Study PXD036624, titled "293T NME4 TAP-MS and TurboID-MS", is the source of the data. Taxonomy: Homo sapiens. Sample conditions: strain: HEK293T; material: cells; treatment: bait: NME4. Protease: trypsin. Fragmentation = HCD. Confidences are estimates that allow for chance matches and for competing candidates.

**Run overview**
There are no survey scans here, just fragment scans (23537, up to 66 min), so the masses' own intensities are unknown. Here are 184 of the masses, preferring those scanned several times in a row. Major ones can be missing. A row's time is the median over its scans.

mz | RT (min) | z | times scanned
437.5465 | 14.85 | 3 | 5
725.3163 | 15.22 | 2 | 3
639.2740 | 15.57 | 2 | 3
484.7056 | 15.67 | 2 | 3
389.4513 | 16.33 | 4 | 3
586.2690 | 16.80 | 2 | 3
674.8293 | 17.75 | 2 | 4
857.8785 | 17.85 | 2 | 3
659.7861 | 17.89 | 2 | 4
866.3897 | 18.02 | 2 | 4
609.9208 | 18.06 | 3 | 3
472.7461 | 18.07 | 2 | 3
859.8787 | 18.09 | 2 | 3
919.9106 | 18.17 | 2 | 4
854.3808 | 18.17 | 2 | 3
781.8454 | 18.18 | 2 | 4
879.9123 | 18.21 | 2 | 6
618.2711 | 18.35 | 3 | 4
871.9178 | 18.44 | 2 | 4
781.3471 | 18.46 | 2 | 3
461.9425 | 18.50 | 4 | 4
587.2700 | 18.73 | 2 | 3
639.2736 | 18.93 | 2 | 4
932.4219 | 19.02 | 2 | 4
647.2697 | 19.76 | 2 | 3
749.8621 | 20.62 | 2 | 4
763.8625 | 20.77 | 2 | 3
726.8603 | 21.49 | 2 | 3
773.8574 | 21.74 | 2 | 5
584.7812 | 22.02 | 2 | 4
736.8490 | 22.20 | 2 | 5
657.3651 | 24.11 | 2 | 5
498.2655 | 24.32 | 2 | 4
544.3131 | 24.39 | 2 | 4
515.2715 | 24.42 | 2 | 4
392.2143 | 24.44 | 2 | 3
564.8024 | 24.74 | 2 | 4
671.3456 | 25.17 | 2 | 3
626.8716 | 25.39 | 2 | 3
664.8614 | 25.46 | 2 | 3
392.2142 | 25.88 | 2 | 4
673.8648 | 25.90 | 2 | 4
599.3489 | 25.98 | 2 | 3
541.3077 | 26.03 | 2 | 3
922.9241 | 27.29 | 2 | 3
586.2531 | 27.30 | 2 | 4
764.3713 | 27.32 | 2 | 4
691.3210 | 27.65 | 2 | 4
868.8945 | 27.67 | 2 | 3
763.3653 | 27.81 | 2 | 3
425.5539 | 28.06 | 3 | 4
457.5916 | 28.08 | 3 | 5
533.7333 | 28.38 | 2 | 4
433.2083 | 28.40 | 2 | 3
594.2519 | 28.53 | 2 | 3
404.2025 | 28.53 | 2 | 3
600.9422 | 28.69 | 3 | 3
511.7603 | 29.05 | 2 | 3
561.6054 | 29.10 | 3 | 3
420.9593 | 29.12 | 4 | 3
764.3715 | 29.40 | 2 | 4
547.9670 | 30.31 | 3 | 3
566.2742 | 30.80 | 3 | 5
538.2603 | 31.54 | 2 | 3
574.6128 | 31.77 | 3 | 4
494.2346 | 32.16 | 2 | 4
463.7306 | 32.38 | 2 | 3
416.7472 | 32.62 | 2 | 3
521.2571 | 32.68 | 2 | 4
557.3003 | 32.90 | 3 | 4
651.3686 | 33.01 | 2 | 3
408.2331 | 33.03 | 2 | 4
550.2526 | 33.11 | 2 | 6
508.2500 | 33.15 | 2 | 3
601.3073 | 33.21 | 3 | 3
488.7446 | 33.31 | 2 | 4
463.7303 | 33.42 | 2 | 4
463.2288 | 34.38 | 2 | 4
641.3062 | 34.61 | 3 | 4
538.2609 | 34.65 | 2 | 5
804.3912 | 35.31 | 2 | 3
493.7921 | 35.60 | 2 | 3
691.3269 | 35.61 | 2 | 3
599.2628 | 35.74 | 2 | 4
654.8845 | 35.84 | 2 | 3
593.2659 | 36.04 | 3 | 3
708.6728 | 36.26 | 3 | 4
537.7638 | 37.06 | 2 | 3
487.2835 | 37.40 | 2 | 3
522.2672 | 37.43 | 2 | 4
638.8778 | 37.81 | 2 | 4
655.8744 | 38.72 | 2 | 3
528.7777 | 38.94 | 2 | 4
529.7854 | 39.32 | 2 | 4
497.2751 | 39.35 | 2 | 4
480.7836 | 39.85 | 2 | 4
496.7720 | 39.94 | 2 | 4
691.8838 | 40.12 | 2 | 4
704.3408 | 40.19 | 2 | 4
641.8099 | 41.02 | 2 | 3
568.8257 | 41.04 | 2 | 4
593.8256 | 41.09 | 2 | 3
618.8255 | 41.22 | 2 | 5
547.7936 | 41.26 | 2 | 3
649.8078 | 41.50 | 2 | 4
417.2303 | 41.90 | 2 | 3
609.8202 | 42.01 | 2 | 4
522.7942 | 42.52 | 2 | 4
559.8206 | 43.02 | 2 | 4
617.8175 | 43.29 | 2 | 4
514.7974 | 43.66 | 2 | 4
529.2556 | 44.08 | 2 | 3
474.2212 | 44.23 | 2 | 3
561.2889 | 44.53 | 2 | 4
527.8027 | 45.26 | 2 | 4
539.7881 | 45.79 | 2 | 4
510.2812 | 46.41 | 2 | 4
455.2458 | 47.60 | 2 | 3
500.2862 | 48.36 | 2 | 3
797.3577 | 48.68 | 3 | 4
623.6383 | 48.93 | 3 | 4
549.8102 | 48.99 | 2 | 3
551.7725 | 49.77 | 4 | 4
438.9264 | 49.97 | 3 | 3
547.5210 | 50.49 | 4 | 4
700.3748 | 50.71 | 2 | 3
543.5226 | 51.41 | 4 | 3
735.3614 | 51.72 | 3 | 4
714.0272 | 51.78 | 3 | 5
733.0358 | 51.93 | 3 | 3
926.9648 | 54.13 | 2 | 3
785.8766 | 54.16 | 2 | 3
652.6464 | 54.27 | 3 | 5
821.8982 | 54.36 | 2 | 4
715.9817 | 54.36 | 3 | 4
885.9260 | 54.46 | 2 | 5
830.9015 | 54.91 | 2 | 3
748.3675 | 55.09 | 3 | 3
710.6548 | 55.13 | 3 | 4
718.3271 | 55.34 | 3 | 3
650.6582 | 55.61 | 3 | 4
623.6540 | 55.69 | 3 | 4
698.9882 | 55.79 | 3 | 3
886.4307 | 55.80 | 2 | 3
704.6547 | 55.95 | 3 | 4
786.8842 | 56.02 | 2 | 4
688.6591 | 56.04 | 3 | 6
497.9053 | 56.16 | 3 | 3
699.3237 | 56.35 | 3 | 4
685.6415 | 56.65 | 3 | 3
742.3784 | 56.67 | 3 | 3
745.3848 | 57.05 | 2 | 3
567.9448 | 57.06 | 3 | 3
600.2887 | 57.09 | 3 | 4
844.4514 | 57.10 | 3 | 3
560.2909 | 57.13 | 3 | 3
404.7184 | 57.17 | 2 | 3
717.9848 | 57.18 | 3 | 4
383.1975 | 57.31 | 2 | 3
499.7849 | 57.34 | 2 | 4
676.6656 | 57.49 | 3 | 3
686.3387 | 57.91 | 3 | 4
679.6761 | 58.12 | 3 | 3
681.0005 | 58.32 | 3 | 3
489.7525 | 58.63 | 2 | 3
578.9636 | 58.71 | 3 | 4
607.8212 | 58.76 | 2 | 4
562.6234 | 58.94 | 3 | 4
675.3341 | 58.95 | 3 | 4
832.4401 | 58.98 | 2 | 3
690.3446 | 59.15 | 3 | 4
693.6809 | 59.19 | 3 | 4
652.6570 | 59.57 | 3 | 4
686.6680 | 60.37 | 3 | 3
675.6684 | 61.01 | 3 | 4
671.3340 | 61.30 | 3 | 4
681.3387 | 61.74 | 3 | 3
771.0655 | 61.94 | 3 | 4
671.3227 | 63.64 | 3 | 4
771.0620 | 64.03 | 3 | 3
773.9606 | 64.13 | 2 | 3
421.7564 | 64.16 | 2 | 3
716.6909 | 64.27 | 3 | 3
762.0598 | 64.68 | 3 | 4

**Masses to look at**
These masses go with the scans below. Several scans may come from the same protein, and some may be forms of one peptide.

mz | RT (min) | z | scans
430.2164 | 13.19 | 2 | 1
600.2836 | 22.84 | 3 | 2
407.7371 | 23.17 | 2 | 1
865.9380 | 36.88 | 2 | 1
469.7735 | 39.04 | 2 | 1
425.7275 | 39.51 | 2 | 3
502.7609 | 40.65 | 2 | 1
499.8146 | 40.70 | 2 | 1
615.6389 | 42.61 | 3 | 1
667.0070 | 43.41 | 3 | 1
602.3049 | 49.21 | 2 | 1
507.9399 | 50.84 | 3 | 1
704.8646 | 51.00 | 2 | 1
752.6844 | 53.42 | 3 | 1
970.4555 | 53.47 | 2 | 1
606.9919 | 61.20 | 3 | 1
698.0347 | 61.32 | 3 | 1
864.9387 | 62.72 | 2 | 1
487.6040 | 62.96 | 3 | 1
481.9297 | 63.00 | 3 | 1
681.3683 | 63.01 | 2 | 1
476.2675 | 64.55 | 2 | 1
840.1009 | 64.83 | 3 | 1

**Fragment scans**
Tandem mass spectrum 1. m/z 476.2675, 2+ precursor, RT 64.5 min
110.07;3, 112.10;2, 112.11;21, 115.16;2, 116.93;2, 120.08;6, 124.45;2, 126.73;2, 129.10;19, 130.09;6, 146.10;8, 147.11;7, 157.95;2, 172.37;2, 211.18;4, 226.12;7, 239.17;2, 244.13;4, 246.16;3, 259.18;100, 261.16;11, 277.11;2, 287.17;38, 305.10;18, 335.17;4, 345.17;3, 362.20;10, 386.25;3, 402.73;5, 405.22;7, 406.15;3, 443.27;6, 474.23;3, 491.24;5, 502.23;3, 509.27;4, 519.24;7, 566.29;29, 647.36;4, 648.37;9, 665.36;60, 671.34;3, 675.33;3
Fragment annotation: 147.11 y1, 261.16 y2, 362.20 y3, 509.27 y4, 566.29 y5, 665.36 y6, 287.17 b2, 386.25 b3, 443.27 b4, 129.10 y1-18, 130.09 y1-17, 244.13 y2-17, 146.10 a1, 259.18 a2, 120.08 imm. F
Interpretation: [Delta:H(2)C(2)]-FLVGFTNK
Confidence in the match: fair
Could also be: none found

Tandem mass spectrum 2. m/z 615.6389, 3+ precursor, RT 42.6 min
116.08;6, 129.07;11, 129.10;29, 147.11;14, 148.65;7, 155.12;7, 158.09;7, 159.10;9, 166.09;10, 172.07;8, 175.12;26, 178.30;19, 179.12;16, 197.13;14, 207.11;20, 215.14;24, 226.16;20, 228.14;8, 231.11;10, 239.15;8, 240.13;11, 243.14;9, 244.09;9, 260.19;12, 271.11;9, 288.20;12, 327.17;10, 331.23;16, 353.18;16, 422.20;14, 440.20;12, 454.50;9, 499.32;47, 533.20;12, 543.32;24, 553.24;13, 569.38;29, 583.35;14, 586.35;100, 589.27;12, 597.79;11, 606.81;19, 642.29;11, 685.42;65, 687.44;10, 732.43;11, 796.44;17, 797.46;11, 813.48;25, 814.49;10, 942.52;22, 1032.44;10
Fragment annotation: 147.11 y1, 260.19 y2, 331.23 y3, 499.32 y5, 586.35 y6, 685.42 y7, 813.48 y8, 942.52 y9, 589.27 b5, 1032.44 b9, 129.10 y1-18, 796.44 y8-17, 353.18 b3-18, 642.29 b6-18, 215.14 a2, 240.13 internal PAA, 244.09 internal DQ, 327.17 internal SPAA
Interpretation: ELQSMADQEQVSPAAIK
Confidence in the match: firm
Could also be: none found

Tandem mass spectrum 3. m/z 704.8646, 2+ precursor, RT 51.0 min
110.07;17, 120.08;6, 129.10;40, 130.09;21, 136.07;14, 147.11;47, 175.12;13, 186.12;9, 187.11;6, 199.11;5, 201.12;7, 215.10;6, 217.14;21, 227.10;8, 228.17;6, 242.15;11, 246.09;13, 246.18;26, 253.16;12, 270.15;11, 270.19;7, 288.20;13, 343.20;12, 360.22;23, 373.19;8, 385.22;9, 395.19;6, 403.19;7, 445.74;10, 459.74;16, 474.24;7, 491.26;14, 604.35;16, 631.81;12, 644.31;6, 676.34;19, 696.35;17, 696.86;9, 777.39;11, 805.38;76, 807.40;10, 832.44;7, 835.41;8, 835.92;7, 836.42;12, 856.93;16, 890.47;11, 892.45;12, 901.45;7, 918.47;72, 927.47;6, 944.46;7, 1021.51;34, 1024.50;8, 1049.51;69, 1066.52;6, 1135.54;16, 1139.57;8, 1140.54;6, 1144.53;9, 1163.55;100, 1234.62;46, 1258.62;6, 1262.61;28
Fragment annotation: 147.11 y1, 246.18 y2, 360.22 y3, 491.26 y4, 604.35 y5, 1024.50 y8, 270.19 b2, 385.22 b3, 676.34 b5, 805.38 b6, 403.19 b6^2+, 918.47 b7, 459.74 b7^2+, 1049.51 b8, 1163.55 b9, 1262.61 b10, 631.81 b10^2+, 129.10 y1-18, 130.09 y1-17, 228.17 y2-18, 343.20 y3-17, 474.24 y4-17, 253.16 b2-17, 901.45 b7-17, 777.39 a6, 890.47 a7, 1021.51 a8, 1234.62 a10, 696.35 precursor-17^2+, 246.09 internal MN, 136.07 imm. Y
Interpretation: LRDYQELMNVK
Confidence in the match: firm
Could also be: none found

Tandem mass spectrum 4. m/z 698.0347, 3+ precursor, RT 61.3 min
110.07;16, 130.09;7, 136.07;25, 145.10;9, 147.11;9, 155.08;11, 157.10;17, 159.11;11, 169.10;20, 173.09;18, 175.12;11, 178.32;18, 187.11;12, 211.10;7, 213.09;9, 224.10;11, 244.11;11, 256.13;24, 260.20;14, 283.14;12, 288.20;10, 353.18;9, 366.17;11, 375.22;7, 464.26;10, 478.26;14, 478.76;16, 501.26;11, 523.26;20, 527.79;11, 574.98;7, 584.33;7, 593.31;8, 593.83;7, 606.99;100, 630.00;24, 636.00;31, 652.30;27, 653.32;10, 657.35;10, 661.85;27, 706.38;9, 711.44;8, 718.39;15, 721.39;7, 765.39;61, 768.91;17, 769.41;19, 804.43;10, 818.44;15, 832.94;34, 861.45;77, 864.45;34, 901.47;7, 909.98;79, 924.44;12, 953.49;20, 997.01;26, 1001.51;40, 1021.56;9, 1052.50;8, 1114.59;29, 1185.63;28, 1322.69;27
Fragment annotation: 175.12 y1, 523.26 y5, 652.30 y6, 765.39 y7, 864.45 y8, 1001.51 y9, 501.26 y9^2+, 1114.59 y10, 1185.63 y11, 1322.69 y12, 661.85 y12^2+, 718.39 y13^2+, 768.91 y14^2+, 804.43 y15^2+, 832.94 y16^2+, 861.45 y17^2+, 909.98 y18^2+, 606.99 y18^3+, 953.49 y19^2+, 636.00 y19^3+, 997.01 y20^2+, 187.11 b2, 901.47 y18-17^2+, 169.10 b2-18, 256.13 b3-18, 353.18 b4-18, 159.11 a2, 145.10 internal AT-28, 155.08 internal PG, 173.09 internal AT, 283.14 internal PGGA, 110.07 imm. H, 769.41 y14^2+ iso1
Interpretation: VSSPGGATIHALHVLESGGFR
Confidence in the match: firm
Could also be: none found

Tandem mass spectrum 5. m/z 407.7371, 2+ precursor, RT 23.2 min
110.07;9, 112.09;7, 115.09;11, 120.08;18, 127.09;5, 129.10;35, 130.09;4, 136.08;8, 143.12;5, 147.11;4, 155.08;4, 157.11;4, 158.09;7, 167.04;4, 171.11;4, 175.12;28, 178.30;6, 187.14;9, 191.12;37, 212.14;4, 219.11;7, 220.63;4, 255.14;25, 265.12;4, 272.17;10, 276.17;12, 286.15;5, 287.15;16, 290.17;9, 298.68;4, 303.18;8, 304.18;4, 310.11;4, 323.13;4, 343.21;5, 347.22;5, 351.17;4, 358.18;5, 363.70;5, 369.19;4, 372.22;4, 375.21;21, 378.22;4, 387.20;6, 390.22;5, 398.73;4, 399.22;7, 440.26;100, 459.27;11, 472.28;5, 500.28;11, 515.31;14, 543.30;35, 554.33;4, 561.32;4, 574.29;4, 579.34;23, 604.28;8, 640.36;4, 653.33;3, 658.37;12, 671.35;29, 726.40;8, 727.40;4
Fragment annotation: 175.12 y1, 272.17 y2, 343.21 y3, 440.26 y4, 220.63 y4^2+, 298.68 y5^2+, 372.22 y6^2+, 219.11 b2, 375.21 b3, 543.30 b5, 640.36 b6, 157.11 y1-18, 158.09 y1-17, 255.14 y2-17, 579.34 y5-17, 290.17 y5-17^2+, 726.40 y6-17, 363.70 y6-17^2+, 358.18 b3-17, 191.12 a2, 347.22 a3, 515.31 a5, 398.73 precursor-18^2+, 399.22 precursor-17^2+, 304.18 internal FR, 112.09 imm. R-17, 120.08 imm. F
Interpretation: AFRPAPR
Confidence in the match: firm
Could also be: none found

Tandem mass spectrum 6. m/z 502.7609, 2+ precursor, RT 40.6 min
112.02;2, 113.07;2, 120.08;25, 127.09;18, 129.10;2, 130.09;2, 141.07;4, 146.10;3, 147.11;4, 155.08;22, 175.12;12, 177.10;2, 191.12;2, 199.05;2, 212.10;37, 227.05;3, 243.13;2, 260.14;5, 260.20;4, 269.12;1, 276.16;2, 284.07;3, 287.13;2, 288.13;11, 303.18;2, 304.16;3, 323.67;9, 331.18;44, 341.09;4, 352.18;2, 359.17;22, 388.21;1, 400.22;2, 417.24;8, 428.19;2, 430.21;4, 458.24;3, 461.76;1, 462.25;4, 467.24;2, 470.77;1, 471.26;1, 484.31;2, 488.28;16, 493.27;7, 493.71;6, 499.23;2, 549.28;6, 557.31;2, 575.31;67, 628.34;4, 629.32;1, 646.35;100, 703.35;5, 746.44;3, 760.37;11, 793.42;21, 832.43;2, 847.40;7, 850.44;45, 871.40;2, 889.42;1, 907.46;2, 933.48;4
Fragment annotation: 175.12 y1, 304.16 y2, 417.24 y3, 488.28 y4, 575.31 y5, 646.35 y6, 793.42 y7, 850.44 y8, 907.46 y9, 155.08 b2, 212.10 b3, 359.17 b4, 430.21 b5, 287.13 y2-17, 400.22 y3-17, 557.31 y5-18, 628.34 y6-18, 629.32 y6-17, 388.21 y7-18^2+, 832.43 y8-18, 499.23 b6-18, 127.09 a2, 331.18 a4, 243.13 internal LE, 120.08 imm. F
Interpretation: [Delta:H(2)C(2)]-AGGFASALER
Confidence in the match: good
Could also be: none found

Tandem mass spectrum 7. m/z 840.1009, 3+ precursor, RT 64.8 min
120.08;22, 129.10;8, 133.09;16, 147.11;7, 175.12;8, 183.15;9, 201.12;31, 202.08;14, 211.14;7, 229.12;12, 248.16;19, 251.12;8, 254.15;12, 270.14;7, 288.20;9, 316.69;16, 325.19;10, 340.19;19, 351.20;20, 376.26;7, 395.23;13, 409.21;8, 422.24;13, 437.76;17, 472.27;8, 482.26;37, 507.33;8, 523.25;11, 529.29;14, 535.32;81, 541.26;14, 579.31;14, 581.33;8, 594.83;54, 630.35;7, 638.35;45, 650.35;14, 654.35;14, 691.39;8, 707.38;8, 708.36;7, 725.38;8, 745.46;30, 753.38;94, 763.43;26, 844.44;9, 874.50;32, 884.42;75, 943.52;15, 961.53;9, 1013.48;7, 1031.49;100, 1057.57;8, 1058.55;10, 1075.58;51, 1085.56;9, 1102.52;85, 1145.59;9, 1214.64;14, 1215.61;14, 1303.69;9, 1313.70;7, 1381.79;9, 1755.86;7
Fragment annotation: 147.11 y1, 248.16 y2, 395.23 y3, 482.26 y4, 581.33 y5, 638.35 y6, 753.38 y7, 884.42 y8, 1031.49 y9, 1102.52 y10, 1215.61 y11, 1755.86 y16, 1145.59 y22^2+, 229.12 b2, 579.31 b6, 650.35 b7, 763.43 b8, 1303.69 b13, 129.10 y1-18, 1013.48 y9-18, 201.12 a2, 183.15 internal LP-28, 202.08 internal SN, 211.14 internal LP, 254.15 internal PGV, 325.19 internal PGVA, 340.19 internal PLE, 351.20 internal PPGV, 422.24 internal PPGVA, 535.32 internal PPGVAL, 541.26 internal PLESN, 654.35 internal PLESNL, 120.08 imm. F
Interpretation: DLPPGVALPLESNLAFMN[Deamidated]GVSFTK
Confidence in the match: firm
Could also be: none found

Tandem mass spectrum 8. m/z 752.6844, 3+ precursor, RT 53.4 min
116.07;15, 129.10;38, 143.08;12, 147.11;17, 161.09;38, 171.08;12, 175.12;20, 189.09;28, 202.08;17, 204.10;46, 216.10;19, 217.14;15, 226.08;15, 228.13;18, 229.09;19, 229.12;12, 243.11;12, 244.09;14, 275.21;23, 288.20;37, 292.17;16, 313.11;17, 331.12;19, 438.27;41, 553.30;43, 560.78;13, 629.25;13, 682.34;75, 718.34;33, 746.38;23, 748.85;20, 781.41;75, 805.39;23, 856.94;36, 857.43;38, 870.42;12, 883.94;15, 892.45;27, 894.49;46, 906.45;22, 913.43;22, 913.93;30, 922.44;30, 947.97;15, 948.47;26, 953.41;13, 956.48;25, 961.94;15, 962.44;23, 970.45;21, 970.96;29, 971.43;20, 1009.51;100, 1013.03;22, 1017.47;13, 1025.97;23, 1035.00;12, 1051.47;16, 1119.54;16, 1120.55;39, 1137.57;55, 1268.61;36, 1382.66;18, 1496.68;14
Fragment annotation: 147.11 y1, 275.21 y2, 438.27 y3, 553.30 y4, 682.34 y5, 781.41 y6, 894.49 y7, 1009.51 y8, 1137.57 y9, 1268.61 y10, 1382.66 y11, 748.85 y12^2+, 805.39 y13^2+, 913.43 y15^2+, 970.45 y16^2+, 189.09 b2, 129.10 y1-18, 1120.55 y9-17, 560.78 y9-17^2+, 961.94 y16-17^2+, 1025.97 y17-17^2+, 171.08 b2-18, 629.25 b6-18, 161.09 a2, 202.08 internal NS, 216.10 internal SQ, 228.13 internal LN, 229.09 internal NN, 229.12 internal DL, 243.11 internal QN, 244.09 internal QD, 292.17 internal YK, 313.11 internal NSE-18, 331.12 internal NSE, 913.93 y15^2+ iso1, 962.44 y16-17^2+ iso1, 970.96 y16^2+ iso1
Interpretation: TSQNSELNNMQDLVEDYKK
Confidence in the match: firm
Could also be: none found

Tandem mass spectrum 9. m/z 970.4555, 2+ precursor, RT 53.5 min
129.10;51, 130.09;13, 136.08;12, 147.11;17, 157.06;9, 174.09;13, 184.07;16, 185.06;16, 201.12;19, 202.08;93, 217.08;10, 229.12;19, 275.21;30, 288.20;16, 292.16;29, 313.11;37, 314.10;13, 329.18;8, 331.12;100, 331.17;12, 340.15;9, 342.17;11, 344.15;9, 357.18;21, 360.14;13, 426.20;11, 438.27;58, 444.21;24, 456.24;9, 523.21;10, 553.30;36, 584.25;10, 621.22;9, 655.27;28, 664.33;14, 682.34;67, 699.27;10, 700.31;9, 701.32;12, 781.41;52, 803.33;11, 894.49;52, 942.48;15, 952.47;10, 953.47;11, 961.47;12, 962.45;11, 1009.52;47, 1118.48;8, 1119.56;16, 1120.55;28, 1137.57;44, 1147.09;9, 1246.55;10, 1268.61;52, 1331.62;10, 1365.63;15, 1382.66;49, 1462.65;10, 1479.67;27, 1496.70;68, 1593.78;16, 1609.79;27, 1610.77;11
Against scan 8, the neutral mass is about 316.13 Da lighter. Shared peaks include that scan's y4, y5, y6, y7, y8, y9, y10 and y11.
Fragment annotation: 147.11 y1, 275.21 y2, 438.27 y3, 553.30 y4, 682.34 y5, 781.41 y6, 894.49 y7, 1009.52 y8, 1137.57 y9, 1268.61 y10, 1382.66 y11, 1496.70 y12, 1609.79 y13, 202.08 b2, 331.12 b3, 444.21 b4, 803.33 b7, 129.10 y1-18, 130.09 y1-17, 664.33 y5-18, 1119.56 y9-18, 1120.55 y9-17, 1365.63 y11-17, 1479.67 y12-17, 184.07 b2-18, 185.06 b2-17, 313.11 b3-18, 314.10 b3-17, 426.20 b4-18, 655.27 b6-17, 174.09 a2, 201.12 internal DL-28, 217.08 internal SE, 229.12 internal DL, 292.16 internal YK, 344.15 internal VED, 357.18 internal ELN, 360.14 internal NNM, 136.08 imm. Y
Interpretation: NSELNNMQDLVEDYKK
Confidence in the match: firm
Could also be: none found

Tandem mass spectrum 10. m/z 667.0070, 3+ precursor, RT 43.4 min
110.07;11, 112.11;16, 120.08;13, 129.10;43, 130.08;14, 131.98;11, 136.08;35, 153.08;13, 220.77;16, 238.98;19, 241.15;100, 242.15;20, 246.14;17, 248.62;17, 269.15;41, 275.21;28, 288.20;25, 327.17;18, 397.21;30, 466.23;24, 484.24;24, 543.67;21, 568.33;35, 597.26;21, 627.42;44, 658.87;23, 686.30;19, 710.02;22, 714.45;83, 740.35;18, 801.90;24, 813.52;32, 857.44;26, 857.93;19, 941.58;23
Fragment annotation: 275.21 y2, 627.42 y6, 714.45 y7, 813.52 y8, 941.58 y9, 801.90 y15^2+, 269.15 b2, 397.21 b3, 484.24 b4, 129.10 y1-18, 130.08 y1-17, 857.44 y16-17^2+, 466.23 b4-18, 597.26 b5-18, 241.15 a2, 327.17 internal SPAA
Interpretation: [Delta:H(2)C(2)]-ELQSMADQEQVSPAAIKK
Confidence in the match: tentative
Could also be: none found

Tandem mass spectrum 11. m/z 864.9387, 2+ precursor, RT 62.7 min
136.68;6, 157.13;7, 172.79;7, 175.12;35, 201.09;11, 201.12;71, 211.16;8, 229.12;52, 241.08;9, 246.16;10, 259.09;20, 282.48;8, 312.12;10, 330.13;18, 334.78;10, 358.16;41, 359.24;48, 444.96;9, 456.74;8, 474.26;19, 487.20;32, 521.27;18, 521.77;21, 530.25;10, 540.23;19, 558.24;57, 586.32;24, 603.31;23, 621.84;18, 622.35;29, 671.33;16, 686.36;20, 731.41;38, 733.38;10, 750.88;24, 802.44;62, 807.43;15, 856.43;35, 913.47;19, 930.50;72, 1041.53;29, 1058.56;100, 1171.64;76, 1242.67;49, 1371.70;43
Fragment annotation: 175.12 y1, 246.16 y2, 359.24 y3, 474.26 y4, 603.31 y5, 731.41 y6, 802.44 y7, 930.50 y8, 1058.56 y9, 1171.64 y10, 586.32 y10^2+, 1242.67 y11, 621.84 y11^2+, 686.36 y12^2+, 750.88 y13^2+, 807.43 y14^2+, 229.12 b2, 358.16 b3, 487.20 b4, 558.24 b5, 671.33 b6, 913.47 y8-17, 1041.53 y9-17, 521.27 y9-17^2+, 540.23 b5-18, 201.12 a2, 530.25 a5, 856.43 precursor-17^2+, 201.09 internal EA, 241.08 internal EE-18, 259.09 internal EE, 312.12 internal EEA-18, 330.13 internal EEA, 521.77 y9-17^2+ iso1
Interpretation: DLEEALQQAKEDLAR
Confidence in the match: firm
Could also be: none found

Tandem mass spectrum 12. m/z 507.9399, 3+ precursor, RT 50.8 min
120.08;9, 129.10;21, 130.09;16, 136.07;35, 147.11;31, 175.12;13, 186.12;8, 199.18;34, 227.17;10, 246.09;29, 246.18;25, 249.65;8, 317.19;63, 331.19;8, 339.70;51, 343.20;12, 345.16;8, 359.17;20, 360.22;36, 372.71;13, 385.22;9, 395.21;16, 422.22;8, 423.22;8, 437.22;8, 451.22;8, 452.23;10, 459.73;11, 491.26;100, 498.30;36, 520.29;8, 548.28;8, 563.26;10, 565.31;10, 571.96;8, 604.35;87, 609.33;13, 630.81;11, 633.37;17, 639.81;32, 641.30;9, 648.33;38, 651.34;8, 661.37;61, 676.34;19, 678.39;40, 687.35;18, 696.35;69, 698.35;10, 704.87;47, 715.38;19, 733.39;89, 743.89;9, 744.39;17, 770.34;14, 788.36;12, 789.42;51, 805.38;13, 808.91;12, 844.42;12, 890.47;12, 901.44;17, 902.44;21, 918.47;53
Against scan 3, the neutral mass is about 113.08 Da heavier. Recurring here: that scan's y1, y2, y3, y4 and y5. Shifted by that mass, divided by the ion's charge: scan 3's b3 to 498.30 (b4 here), b5 to 789.42 (b6 here), b6 to 918.47 (b7 here), b6^2+ to 459.73 (b7^2+ here).
Fragment annotation: 147.11 y1, 246.18 y2, 360.22 y3, 491.26 y4, 604.35 y5, 733.39 y6, 648.33 y10^2+, 704.87 y11^2+, 227.17 b2, 498.30 b4, 249.65 b4^2+, 661.37 b5, 331.19 b5^2+, 789.42 b6, 395.21 b6^2+, 918.47 b7, 459.73 b7^2+, 129.10 y1-18, 130.09 y1-17, 343.20 y3-17, 715.38 y6-18, 844.42 y7-17, 422.22 y7-18^2+, 639.81 y10-17^2+, 696.35 y11-17^2+, 901.44 b7-17, 451.22 b7-17^2+, 199.18 a2, 633.37 a5, 890.47 a7, 246.09 internal MN, 345.16 internal MNV, 359.17 internal LMN, 385.22 internal LRD, 548.28 internal LRDY, 563.26 internal RDYQ, 136.07 imm. Y
Interpretation: LLRDYQELMNVK
Confidence in the match: firm
Could also be: none found

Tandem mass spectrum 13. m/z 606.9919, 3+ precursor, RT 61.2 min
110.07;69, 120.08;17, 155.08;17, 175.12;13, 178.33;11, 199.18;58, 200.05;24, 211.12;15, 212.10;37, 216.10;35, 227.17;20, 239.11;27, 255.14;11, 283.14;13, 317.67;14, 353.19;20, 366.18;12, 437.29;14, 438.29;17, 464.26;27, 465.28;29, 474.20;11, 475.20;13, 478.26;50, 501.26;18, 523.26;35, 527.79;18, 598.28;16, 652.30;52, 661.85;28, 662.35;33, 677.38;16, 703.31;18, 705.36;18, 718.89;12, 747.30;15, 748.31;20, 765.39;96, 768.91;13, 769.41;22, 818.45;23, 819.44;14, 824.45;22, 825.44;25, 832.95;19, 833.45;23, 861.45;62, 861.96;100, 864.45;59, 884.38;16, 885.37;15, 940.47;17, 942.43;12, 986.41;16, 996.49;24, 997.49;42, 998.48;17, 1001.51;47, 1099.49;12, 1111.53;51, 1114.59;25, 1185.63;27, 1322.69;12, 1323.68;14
Against scan 4, this peptide measures about 273.13 Da lighter. The peaks in common include scan 4's y9^2+, y10, y11, y12, y12^2+, y14^2+, y16^2+ and y17^2+.
Fragment annotation: 175.12 y1, 523.26 y5, 652.30 y6, 765.39 y7, 864.45 y8, 1001.51 y9, 501.26 y9^2+, 1114.59 y10, 1185.63 y11, 1322.69 y12, 661.85 y12^2+, 768.91 y14^2+, 832.95 y16^2+, 861.45 y17^2+, 155.08 b2, 212.10 b3, 283.14 b4, 317.67 b7^2+, 705.36 b8, 353.19 b8^2+, 818.45 b9, 478.26 b10^2+, 527.79 b11^2+, 366.18 b5-18, 255.14 a4, 110.07 imm. H, 120.08 imm. F, 662.35 y12^2+ iso1, 769.41 y14^2+ iso1, 833.45 y16^2+ iso1, 861.96 y17^2+ iso1, 1323.68 y12 iso1
Interpretation: PGGATIHALHVLESGGFR
Confidence in the match: firm
Could also be: none found

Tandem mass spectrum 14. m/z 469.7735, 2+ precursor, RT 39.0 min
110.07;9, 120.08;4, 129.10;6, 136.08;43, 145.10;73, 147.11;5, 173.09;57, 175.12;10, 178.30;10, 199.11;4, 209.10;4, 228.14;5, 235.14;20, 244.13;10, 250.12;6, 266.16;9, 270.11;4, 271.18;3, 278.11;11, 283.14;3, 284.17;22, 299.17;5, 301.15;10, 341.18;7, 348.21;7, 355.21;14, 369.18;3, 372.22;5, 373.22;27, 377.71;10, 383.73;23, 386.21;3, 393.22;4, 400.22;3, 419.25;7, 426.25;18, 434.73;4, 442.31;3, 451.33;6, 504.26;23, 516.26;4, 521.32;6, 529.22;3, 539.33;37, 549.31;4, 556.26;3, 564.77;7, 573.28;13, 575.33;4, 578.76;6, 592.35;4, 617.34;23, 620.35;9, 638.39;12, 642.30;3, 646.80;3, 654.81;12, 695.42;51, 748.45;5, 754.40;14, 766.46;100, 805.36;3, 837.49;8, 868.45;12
Fragment annotation: 147.11 y1, 284.17 y2, 355.21 y3, 426.25 y4, 539.33 y5, 638.39 y6, 695.42 y7, 348.21 y7^2+, 766.46 y8, 383.73 y8^2+, 837.49 y9, 419.25 y9^2+, 173.09 b2, 244.13 b3, 301.15 b4, 400.22 b5, 129.10 y1-18, 266.16 y2-18, 283.14 b4-18, 145.10 a2, 372.22 a5, 209.10 internal AH, 228.14 internal AGV, 299.17 internal AAGV, 393.22 internal LAAH, 110.07 imm. H
Interpretation: TAAGVLAAHK
Confidence in the match: firm
Could also be: none found

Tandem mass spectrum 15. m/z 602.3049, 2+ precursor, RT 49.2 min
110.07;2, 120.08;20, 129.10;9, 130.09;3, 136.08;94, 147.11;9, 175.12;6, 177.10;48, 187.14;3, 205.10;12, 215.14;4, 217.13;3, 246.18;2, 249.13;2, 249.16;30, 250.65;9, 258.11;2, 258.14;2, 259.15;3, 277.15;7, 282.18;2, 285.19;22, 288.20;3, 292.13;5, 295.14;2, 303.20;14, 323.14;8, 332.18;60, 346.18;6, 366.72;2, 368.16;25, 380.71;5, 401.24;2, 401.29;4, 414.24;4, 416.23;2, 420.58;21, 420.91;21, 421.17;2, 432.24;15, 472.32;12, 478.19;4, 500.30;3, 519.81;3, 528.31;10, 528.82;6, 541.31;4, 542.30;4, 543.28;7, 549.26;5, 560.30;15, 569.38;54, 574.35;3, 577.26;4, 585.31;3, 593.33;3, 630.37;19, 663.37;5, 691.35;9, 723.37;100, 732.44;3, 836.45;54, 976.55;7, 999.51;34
Fragment annotation: 147.11 y1, 246.18 y2, 303.20 y3, 432.24 y4, 560.30 y5, 723.37 y6, 836.45 y7, 999.51 y8, 205.10 b2, 368.16 b3, 129.10 y1-18, 130.09 y1-17, 285.19 y3-18, 414.24 y4-18, 542.30 y5-18, 543.28 y5-17, 177.10 a2, 249.16 internal YI-28, 258.11 internal QE, 277.15 internal YI, 292.13 internal YQ, 421.17 internal YQE, 478.19 internal YQEG, 120.08 imm. F, 136.08 imm. Y
Interpretation: GFYIYQEGVK
Confidence in the match: firm
Could also be: none found

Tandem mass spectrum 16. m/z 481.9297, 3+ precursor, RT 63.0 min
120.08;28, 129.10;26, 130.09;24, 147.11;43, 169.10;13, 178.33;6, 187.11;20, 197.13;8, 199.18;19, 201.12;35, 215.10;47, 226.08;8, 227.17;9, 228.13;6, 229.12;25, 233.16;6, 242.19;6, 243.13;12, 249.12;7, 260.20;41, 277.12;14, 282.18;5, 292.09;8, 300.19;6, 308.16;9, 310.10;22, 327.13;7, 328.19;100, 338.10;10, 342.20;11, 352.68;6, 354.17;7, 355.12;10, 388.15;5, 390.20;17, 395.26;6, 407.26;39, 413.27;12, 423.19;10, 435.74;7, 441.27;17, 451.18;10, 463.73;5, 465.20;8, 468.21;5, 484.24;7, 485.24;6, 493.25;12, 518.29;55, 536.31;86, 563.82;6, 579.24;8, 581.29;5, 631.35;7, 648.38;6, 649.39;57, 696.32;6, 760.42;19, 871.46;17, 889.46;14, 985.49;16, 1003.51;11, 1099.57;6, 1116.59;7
Fragment annotation: 147.11 y1, 260.20 y2, 407.26 y3, 536.31 y4, 649.39 y5, 889.46 y7, 1003.51 y8, 1116.59 y9, 215.10 b2, 328.19 b3, 441.27 b4, 129.10 y1-18, 130.09 y1-17, 242.19 y2-18, 518.29 y4-18, 760.42 y6-18, 871.46 y7-18, 985.49 y8-18, 493.25 y8-18^2+, 1099.57 y9-17, 187.11 a2, 300.19 a3, 413.27 a4, 199.18 internal LL-28, 201.12 internal DL-28, 226.08 internal NQ[Ammonia-loss], 227.17 internal LL, 228.13 internal LN, 229.12 internal DL, 243.13 internal EI, 249.12 internal EF-28, 277.12 internal EF, 342.20 internal DLL, 354.17 internal Q[Ammonia-loss]EI, 355.12 internal NQ[Ammonia-loss]E, 390.20 internal IEF, 468.21 internal LNQ[Ammonia-loss]E, 120.08 imm. F
Interpretation: VDLLNQ[Ammonia-loss]EIEFLK
Confidence in the match: tentative
Could also be: VDLLN[Ammonia-loss]QEIEFLK - speculative

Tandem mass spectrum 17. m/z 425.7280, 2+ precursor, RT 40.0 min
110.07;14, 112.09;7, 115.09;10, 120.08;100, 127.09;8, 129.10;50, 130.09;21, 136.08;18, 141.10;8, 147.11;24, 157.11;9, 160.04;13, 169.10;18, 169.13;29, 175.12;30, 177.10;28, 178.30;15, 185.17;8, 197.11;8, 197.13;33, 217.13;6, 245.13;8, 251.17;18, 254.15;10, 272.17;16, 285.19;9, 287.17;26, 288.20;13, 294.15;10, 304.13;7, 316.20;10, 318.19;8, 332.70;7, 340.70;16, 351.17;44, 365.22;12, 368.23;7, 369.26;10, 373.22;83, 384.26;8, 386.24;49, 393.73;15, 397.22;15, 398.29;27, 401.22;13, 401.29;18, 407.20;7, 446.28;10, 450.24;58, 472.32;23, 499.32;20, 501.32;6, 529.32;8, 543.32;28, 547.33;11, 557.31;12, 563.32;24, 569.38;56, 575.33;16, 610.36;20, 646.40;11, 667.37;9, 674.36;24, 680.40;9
Fragment annotation: no ion series assigned
Interpretation: unknown

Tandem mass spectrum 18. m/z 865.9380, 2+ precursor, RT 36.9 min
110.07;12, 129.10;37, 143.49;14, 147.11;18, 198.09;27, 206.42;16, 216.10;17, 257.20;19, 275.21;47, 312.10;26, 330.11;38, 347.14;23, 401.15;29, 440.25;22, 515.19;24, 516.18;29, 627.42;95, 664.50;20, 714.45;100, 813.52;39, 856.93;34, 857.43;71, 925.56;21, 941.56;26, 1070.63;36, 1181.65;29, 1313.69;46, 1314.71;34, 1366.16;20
Fragment annotation: 147.11 y1, 275.21 y2, 627.42 y6, 714.45 y7, 813.52 y8, 216.10 b2, 347.14 b3, 129.10 y1-18, 257.20 y2-18, 1181.65 y11-17, 198.09 b2-18, 330.11 b3-17, 401.15 b4-17, 515.19 b5-18, 516.18 b5-17, 856.93 precursor-18^2+, 857.43 precursor-17^2+
Interpretation: QSMADQEQVSPAAIKK
Confidence in the match: firm
Could also be: none found

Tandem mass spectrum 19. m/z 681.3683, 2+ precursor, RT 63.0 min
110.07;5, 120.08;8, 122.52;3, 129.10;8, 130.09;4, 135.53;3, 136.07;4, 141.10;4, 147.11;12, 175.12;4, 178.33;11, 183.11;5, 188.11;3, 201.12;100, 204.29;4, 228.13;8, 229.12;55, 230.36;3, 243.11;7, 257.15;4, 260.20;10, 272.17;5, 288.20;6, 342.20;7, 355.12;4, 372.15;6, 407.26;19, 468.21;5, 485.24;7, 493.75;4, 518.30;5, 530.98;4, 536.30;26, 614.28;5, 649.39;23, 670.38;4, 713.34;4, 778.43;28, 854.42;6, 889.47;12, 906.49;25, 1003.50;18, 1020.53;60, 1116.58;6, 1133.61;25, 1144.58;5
Fragment annotation: 147.11 y1, 260.20 y2, 407.26 y3, 536.30 y4, 649.39 y5, 778.43 y6, 906.49 y7, 1020.53 y8, 1133.61 y9, 229.12 b2, 342.20 b3, 713.34 b6, 129.10 y1-18, 130.09 y1-17, 518.30 y4-18, 889.47 y7-17, 1003.50 y8-17, 1116.58 y9-17, 201.12 a2, 228.13 internal LN, 243.11 internal NQ, 372.15 internal NQE, 485.24 internal LNQE, 120.08 imm. F
Interpretation: DLLNQEIEFLK
Confidence in the match: firm
Could also be: none found

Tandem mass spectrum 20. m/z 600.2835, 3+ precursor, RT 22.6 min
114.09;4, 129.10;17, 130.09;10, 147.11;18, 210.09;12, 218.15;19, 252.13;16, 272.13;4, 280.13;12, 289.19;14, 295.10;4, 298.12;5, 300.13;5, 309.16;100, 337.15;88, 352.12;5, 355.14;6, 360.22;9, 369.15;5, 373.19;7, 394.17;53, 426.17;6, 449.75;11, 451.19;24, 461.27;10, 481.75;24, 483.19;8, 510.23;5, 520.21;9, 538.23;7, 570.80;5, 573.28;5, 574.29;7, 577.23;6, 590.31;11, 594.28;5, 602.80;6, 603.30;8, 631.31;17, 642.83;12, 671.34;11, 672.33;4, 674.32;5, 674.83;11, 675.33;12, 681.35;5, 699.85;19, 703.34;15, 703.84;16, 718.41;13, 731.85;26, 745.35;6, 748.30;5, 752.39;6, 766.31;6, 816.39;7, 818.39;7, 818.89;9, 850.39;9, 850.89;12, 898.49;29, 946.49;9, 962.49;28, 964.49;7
Fragment annotation: 147.11 y1, 574.29 y10^2+, 850.39 y15^2+, 766.31 b7, 129.10 y1-18, 130.09 y1-17, 748.30 b7-18, 594.28 precursor-18^3+, 850.89 y15^2+ iso1
Interpretation: VSM[Dioxidation]SSQNDGFFAVHLK
Confidence in the match: speculative
Could also be: none found

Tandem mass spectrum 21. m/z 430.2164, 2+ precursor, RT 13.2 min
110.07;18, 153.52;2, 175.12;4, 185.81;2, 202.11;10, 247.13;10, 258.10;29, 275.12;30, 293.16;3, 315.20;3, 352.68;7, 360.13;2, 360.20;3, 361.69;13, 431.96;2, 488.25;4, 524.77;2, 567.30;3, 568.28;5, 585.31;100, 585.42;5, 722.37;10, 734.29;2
Fragment annotation: 585.31 y6, 293.16 y6^2+, 722.37 y7, 361.69 y7^2+, 275.12 b2, 488.25 b4, 568.28 y6-17, 247.13 a2, 110.07 imm. H
Interpretation: HHGRQAPG
Confidence in the match: tentative
Could also be: none found

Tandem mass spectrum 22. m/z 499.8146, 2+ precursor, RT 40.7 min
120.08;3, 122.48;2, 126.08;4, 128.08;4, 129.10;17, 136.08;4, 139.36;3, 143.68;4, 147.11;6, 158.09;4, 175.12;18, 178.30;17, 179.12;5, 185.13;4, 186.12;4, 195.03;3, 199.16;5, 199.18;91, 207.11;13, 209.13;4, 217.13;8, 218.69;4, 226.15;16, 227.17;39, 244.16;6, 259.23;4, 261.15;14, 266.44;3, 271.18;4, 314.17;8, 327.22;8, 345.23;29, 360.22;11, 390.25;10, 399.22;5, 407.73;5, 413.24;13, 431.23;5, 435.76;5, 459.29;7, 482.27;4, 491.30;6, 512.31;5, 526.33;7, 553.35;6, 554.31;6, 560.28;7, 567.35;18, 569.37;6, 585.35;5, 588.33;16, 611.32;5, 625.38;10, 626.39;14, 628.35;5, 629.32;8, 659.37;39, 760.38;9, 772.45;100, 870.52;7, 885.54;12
Fragment annotation: 147.11 y1, 261.15 y2, 360.22 y3, 459.29 y4, 588.33 y5, 659.37 y6, 772.45 y7, 885.54 y8, 227.17 b2, 129.10 y1-18, 199.18 a2, 491.30 precursor-17^2+, 185.13 internal IA, 314.17 internal IAE, 399.22 internal AEVV, 413.24 internal IAEV
Interpretation: IIIAEVVNK
Confidence in the match: firm
Could also be: none found

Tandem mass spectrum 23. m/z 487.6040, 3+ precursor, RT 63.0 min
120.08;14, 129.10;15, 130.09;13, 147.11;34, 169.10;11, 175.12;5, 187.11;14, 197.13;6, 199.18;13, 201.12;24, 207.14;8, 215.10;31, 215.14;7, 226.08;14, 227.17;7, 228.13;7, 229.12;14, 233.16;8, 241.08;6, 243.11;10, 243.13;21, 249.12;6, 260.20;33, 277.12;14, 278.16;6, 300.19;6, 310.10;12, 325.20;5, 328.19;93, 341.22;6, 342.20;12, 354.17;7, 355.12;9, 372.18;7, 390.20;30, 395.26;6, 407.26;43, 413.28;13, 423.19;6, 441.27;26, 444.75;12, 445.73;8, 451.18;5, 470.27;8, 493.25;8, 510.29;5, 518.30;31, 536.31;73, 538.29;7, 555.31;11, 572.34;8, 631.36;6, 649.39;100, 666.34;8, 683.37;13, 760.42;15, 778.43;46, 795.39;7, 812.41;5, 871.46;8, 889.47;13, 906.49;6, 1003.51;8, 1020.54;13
Against scan 19, this peptide measures about 99.07 Da heavier. Shared peaks include that scan's y1, y2, y3, y4, y5, y6, y7 and y8. Moved by the same mass: that scan's b2 to 328.19 (b3 here), b3 to 441.27 (b4 here), b6 to 812.41 (b7 here).
Fragment annotation: 147.11 y1, 260.20 y2, 407.26 y3, 536.31 y4, 649.39 y5, 325.20 y5^2+, 778.43 y6, 906.49 y7, 1020.54 y8, 215.10 b2, 328.19 b3, 441.27 b4, 555.31 b5, 683.37 b6, 812.41 b7, 129.10 y1-18, 130.09 y1-17, 518.30 y4-18, 760.42 y6-18, 889.47 y7-17, 444.75 y7-18^2+, 1003.51 y8-17, 666.34 b6-17, 795.39 b7-17, 187.11 a2, 300.19 a3, 413.28 a4, 199.18 internal LL-28, 201.12 internal DL-28, 215.14 internal EI-28, 227.17 internal LL, 228.13 internal LN, 229.12 internal DL, 243.11 internal NQ, 243.13 internal EI, 249.12 internal EF-28, 277.12 internal EF, 341.22 internal LLN, 342.20 internal DLL, 390.20 internal IEF, 120.08 imm. F
Interpretation: VDLLNQEIEFLK
Confidence in the match: firm
Could also be: none found

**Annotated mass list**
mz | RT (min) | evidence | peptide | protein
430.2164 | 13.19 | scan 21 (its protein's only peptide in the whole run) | HHGRQAPG (uncertain) | SUGP2, if the peptide is right (rests on one peptide)
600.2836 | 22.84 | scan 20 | VSM[Dioxidation]SSQNDGFFAVHLK (only a guess) | MYO1B, if the peptide is right
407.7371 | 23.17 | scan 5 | AFRPAPR | PYCR1
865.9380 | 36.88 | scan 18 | QSMADQEQVSPAAIKK | PYCR1
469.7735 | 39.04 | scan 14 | TAAGVLAAHK | PYCR1
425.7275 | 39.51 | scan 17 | unknown | -
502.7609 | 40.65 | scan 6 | [Delta:H(2)C(2)]-AGGFASALER | MRPS28
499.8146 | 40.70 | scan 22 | IIIAEVVNK | MYO1B
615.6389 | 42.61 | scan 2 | ELQSMADQEQVSPAAIK | PYCR1
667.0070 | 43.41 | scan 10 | [Delta:H(2)C(2)]-ELQSMADQEQVSPAAIKK (only a guess) | PYCR1, if the peptide is right
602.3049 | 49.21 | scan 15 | GFYIYQEGVK | HADHA
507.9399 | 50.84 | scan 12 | LLRDYQELMNVK | KRT2 (or a close relative), a contaminant
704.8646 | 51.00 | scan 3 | LRDYQELMNVK | KRT2 (or a close relative), a contaminant
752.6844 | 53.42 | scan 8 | TSQNSELNNMQDLVEDYKK | KRT2 (or a close relative), a contaminant
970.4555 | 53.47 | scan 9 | NSELNNMQDLVEDYKK | KRT2 (or a close relative), a contaminant
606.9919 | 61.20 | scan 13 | PGGATIHALHVLESGGFR | PYCR1
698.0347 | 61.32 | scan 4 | VSSPGGATIHALHVLESGGFR | PYCR1
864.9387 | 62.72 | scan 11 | DLEEALQQAKEDLAR | KRT2 (or a close relative), a contaminant
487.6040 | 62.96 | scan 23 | VDLLNQEIEFLK | KRT2 (or a close relative), a contaminant
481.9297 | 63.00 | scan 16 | VDLLNQ[Ammonia-loss]EIEFLK (uncertain) | KRT2 (or a close relative), a contaminant, if the peptide is right
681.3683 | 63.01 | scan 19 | DLLNQEIEFLK | KRT2 (or a close relative), a contaminant
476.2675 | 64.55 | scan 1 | [Delta:H(2)C(2)]-FLVGFTNK (uncertain) | SSR1, if the peptide is right
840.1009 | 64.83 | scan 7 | DLPPGVALPLESNLAFMN[Deamidated]GVSFTK | IBA57

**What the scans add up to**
- Scans 2, 4, 5, 13, 14 and 18: 6 peptides of Pyrroline-5-carboxylate reductase 1, mitochondrial (PYCR1, P32322). These scans cover residues 20-29, 110-116, 231-251 and 267-284 of its 319 residues. Scan 10 may belong here too.
- Scans 3, 8, 9, 11, 12, 19 and 23: 7 peptides of Keratin, type II cytoskeletal 2 epidermal (KRT2, P35908), a common contaminant. These scans cover residues 248-266, 303-314 and 444-470 of its 639 residues. 2 of the peptides could also come from a close relative. Scan 16 may belong here too.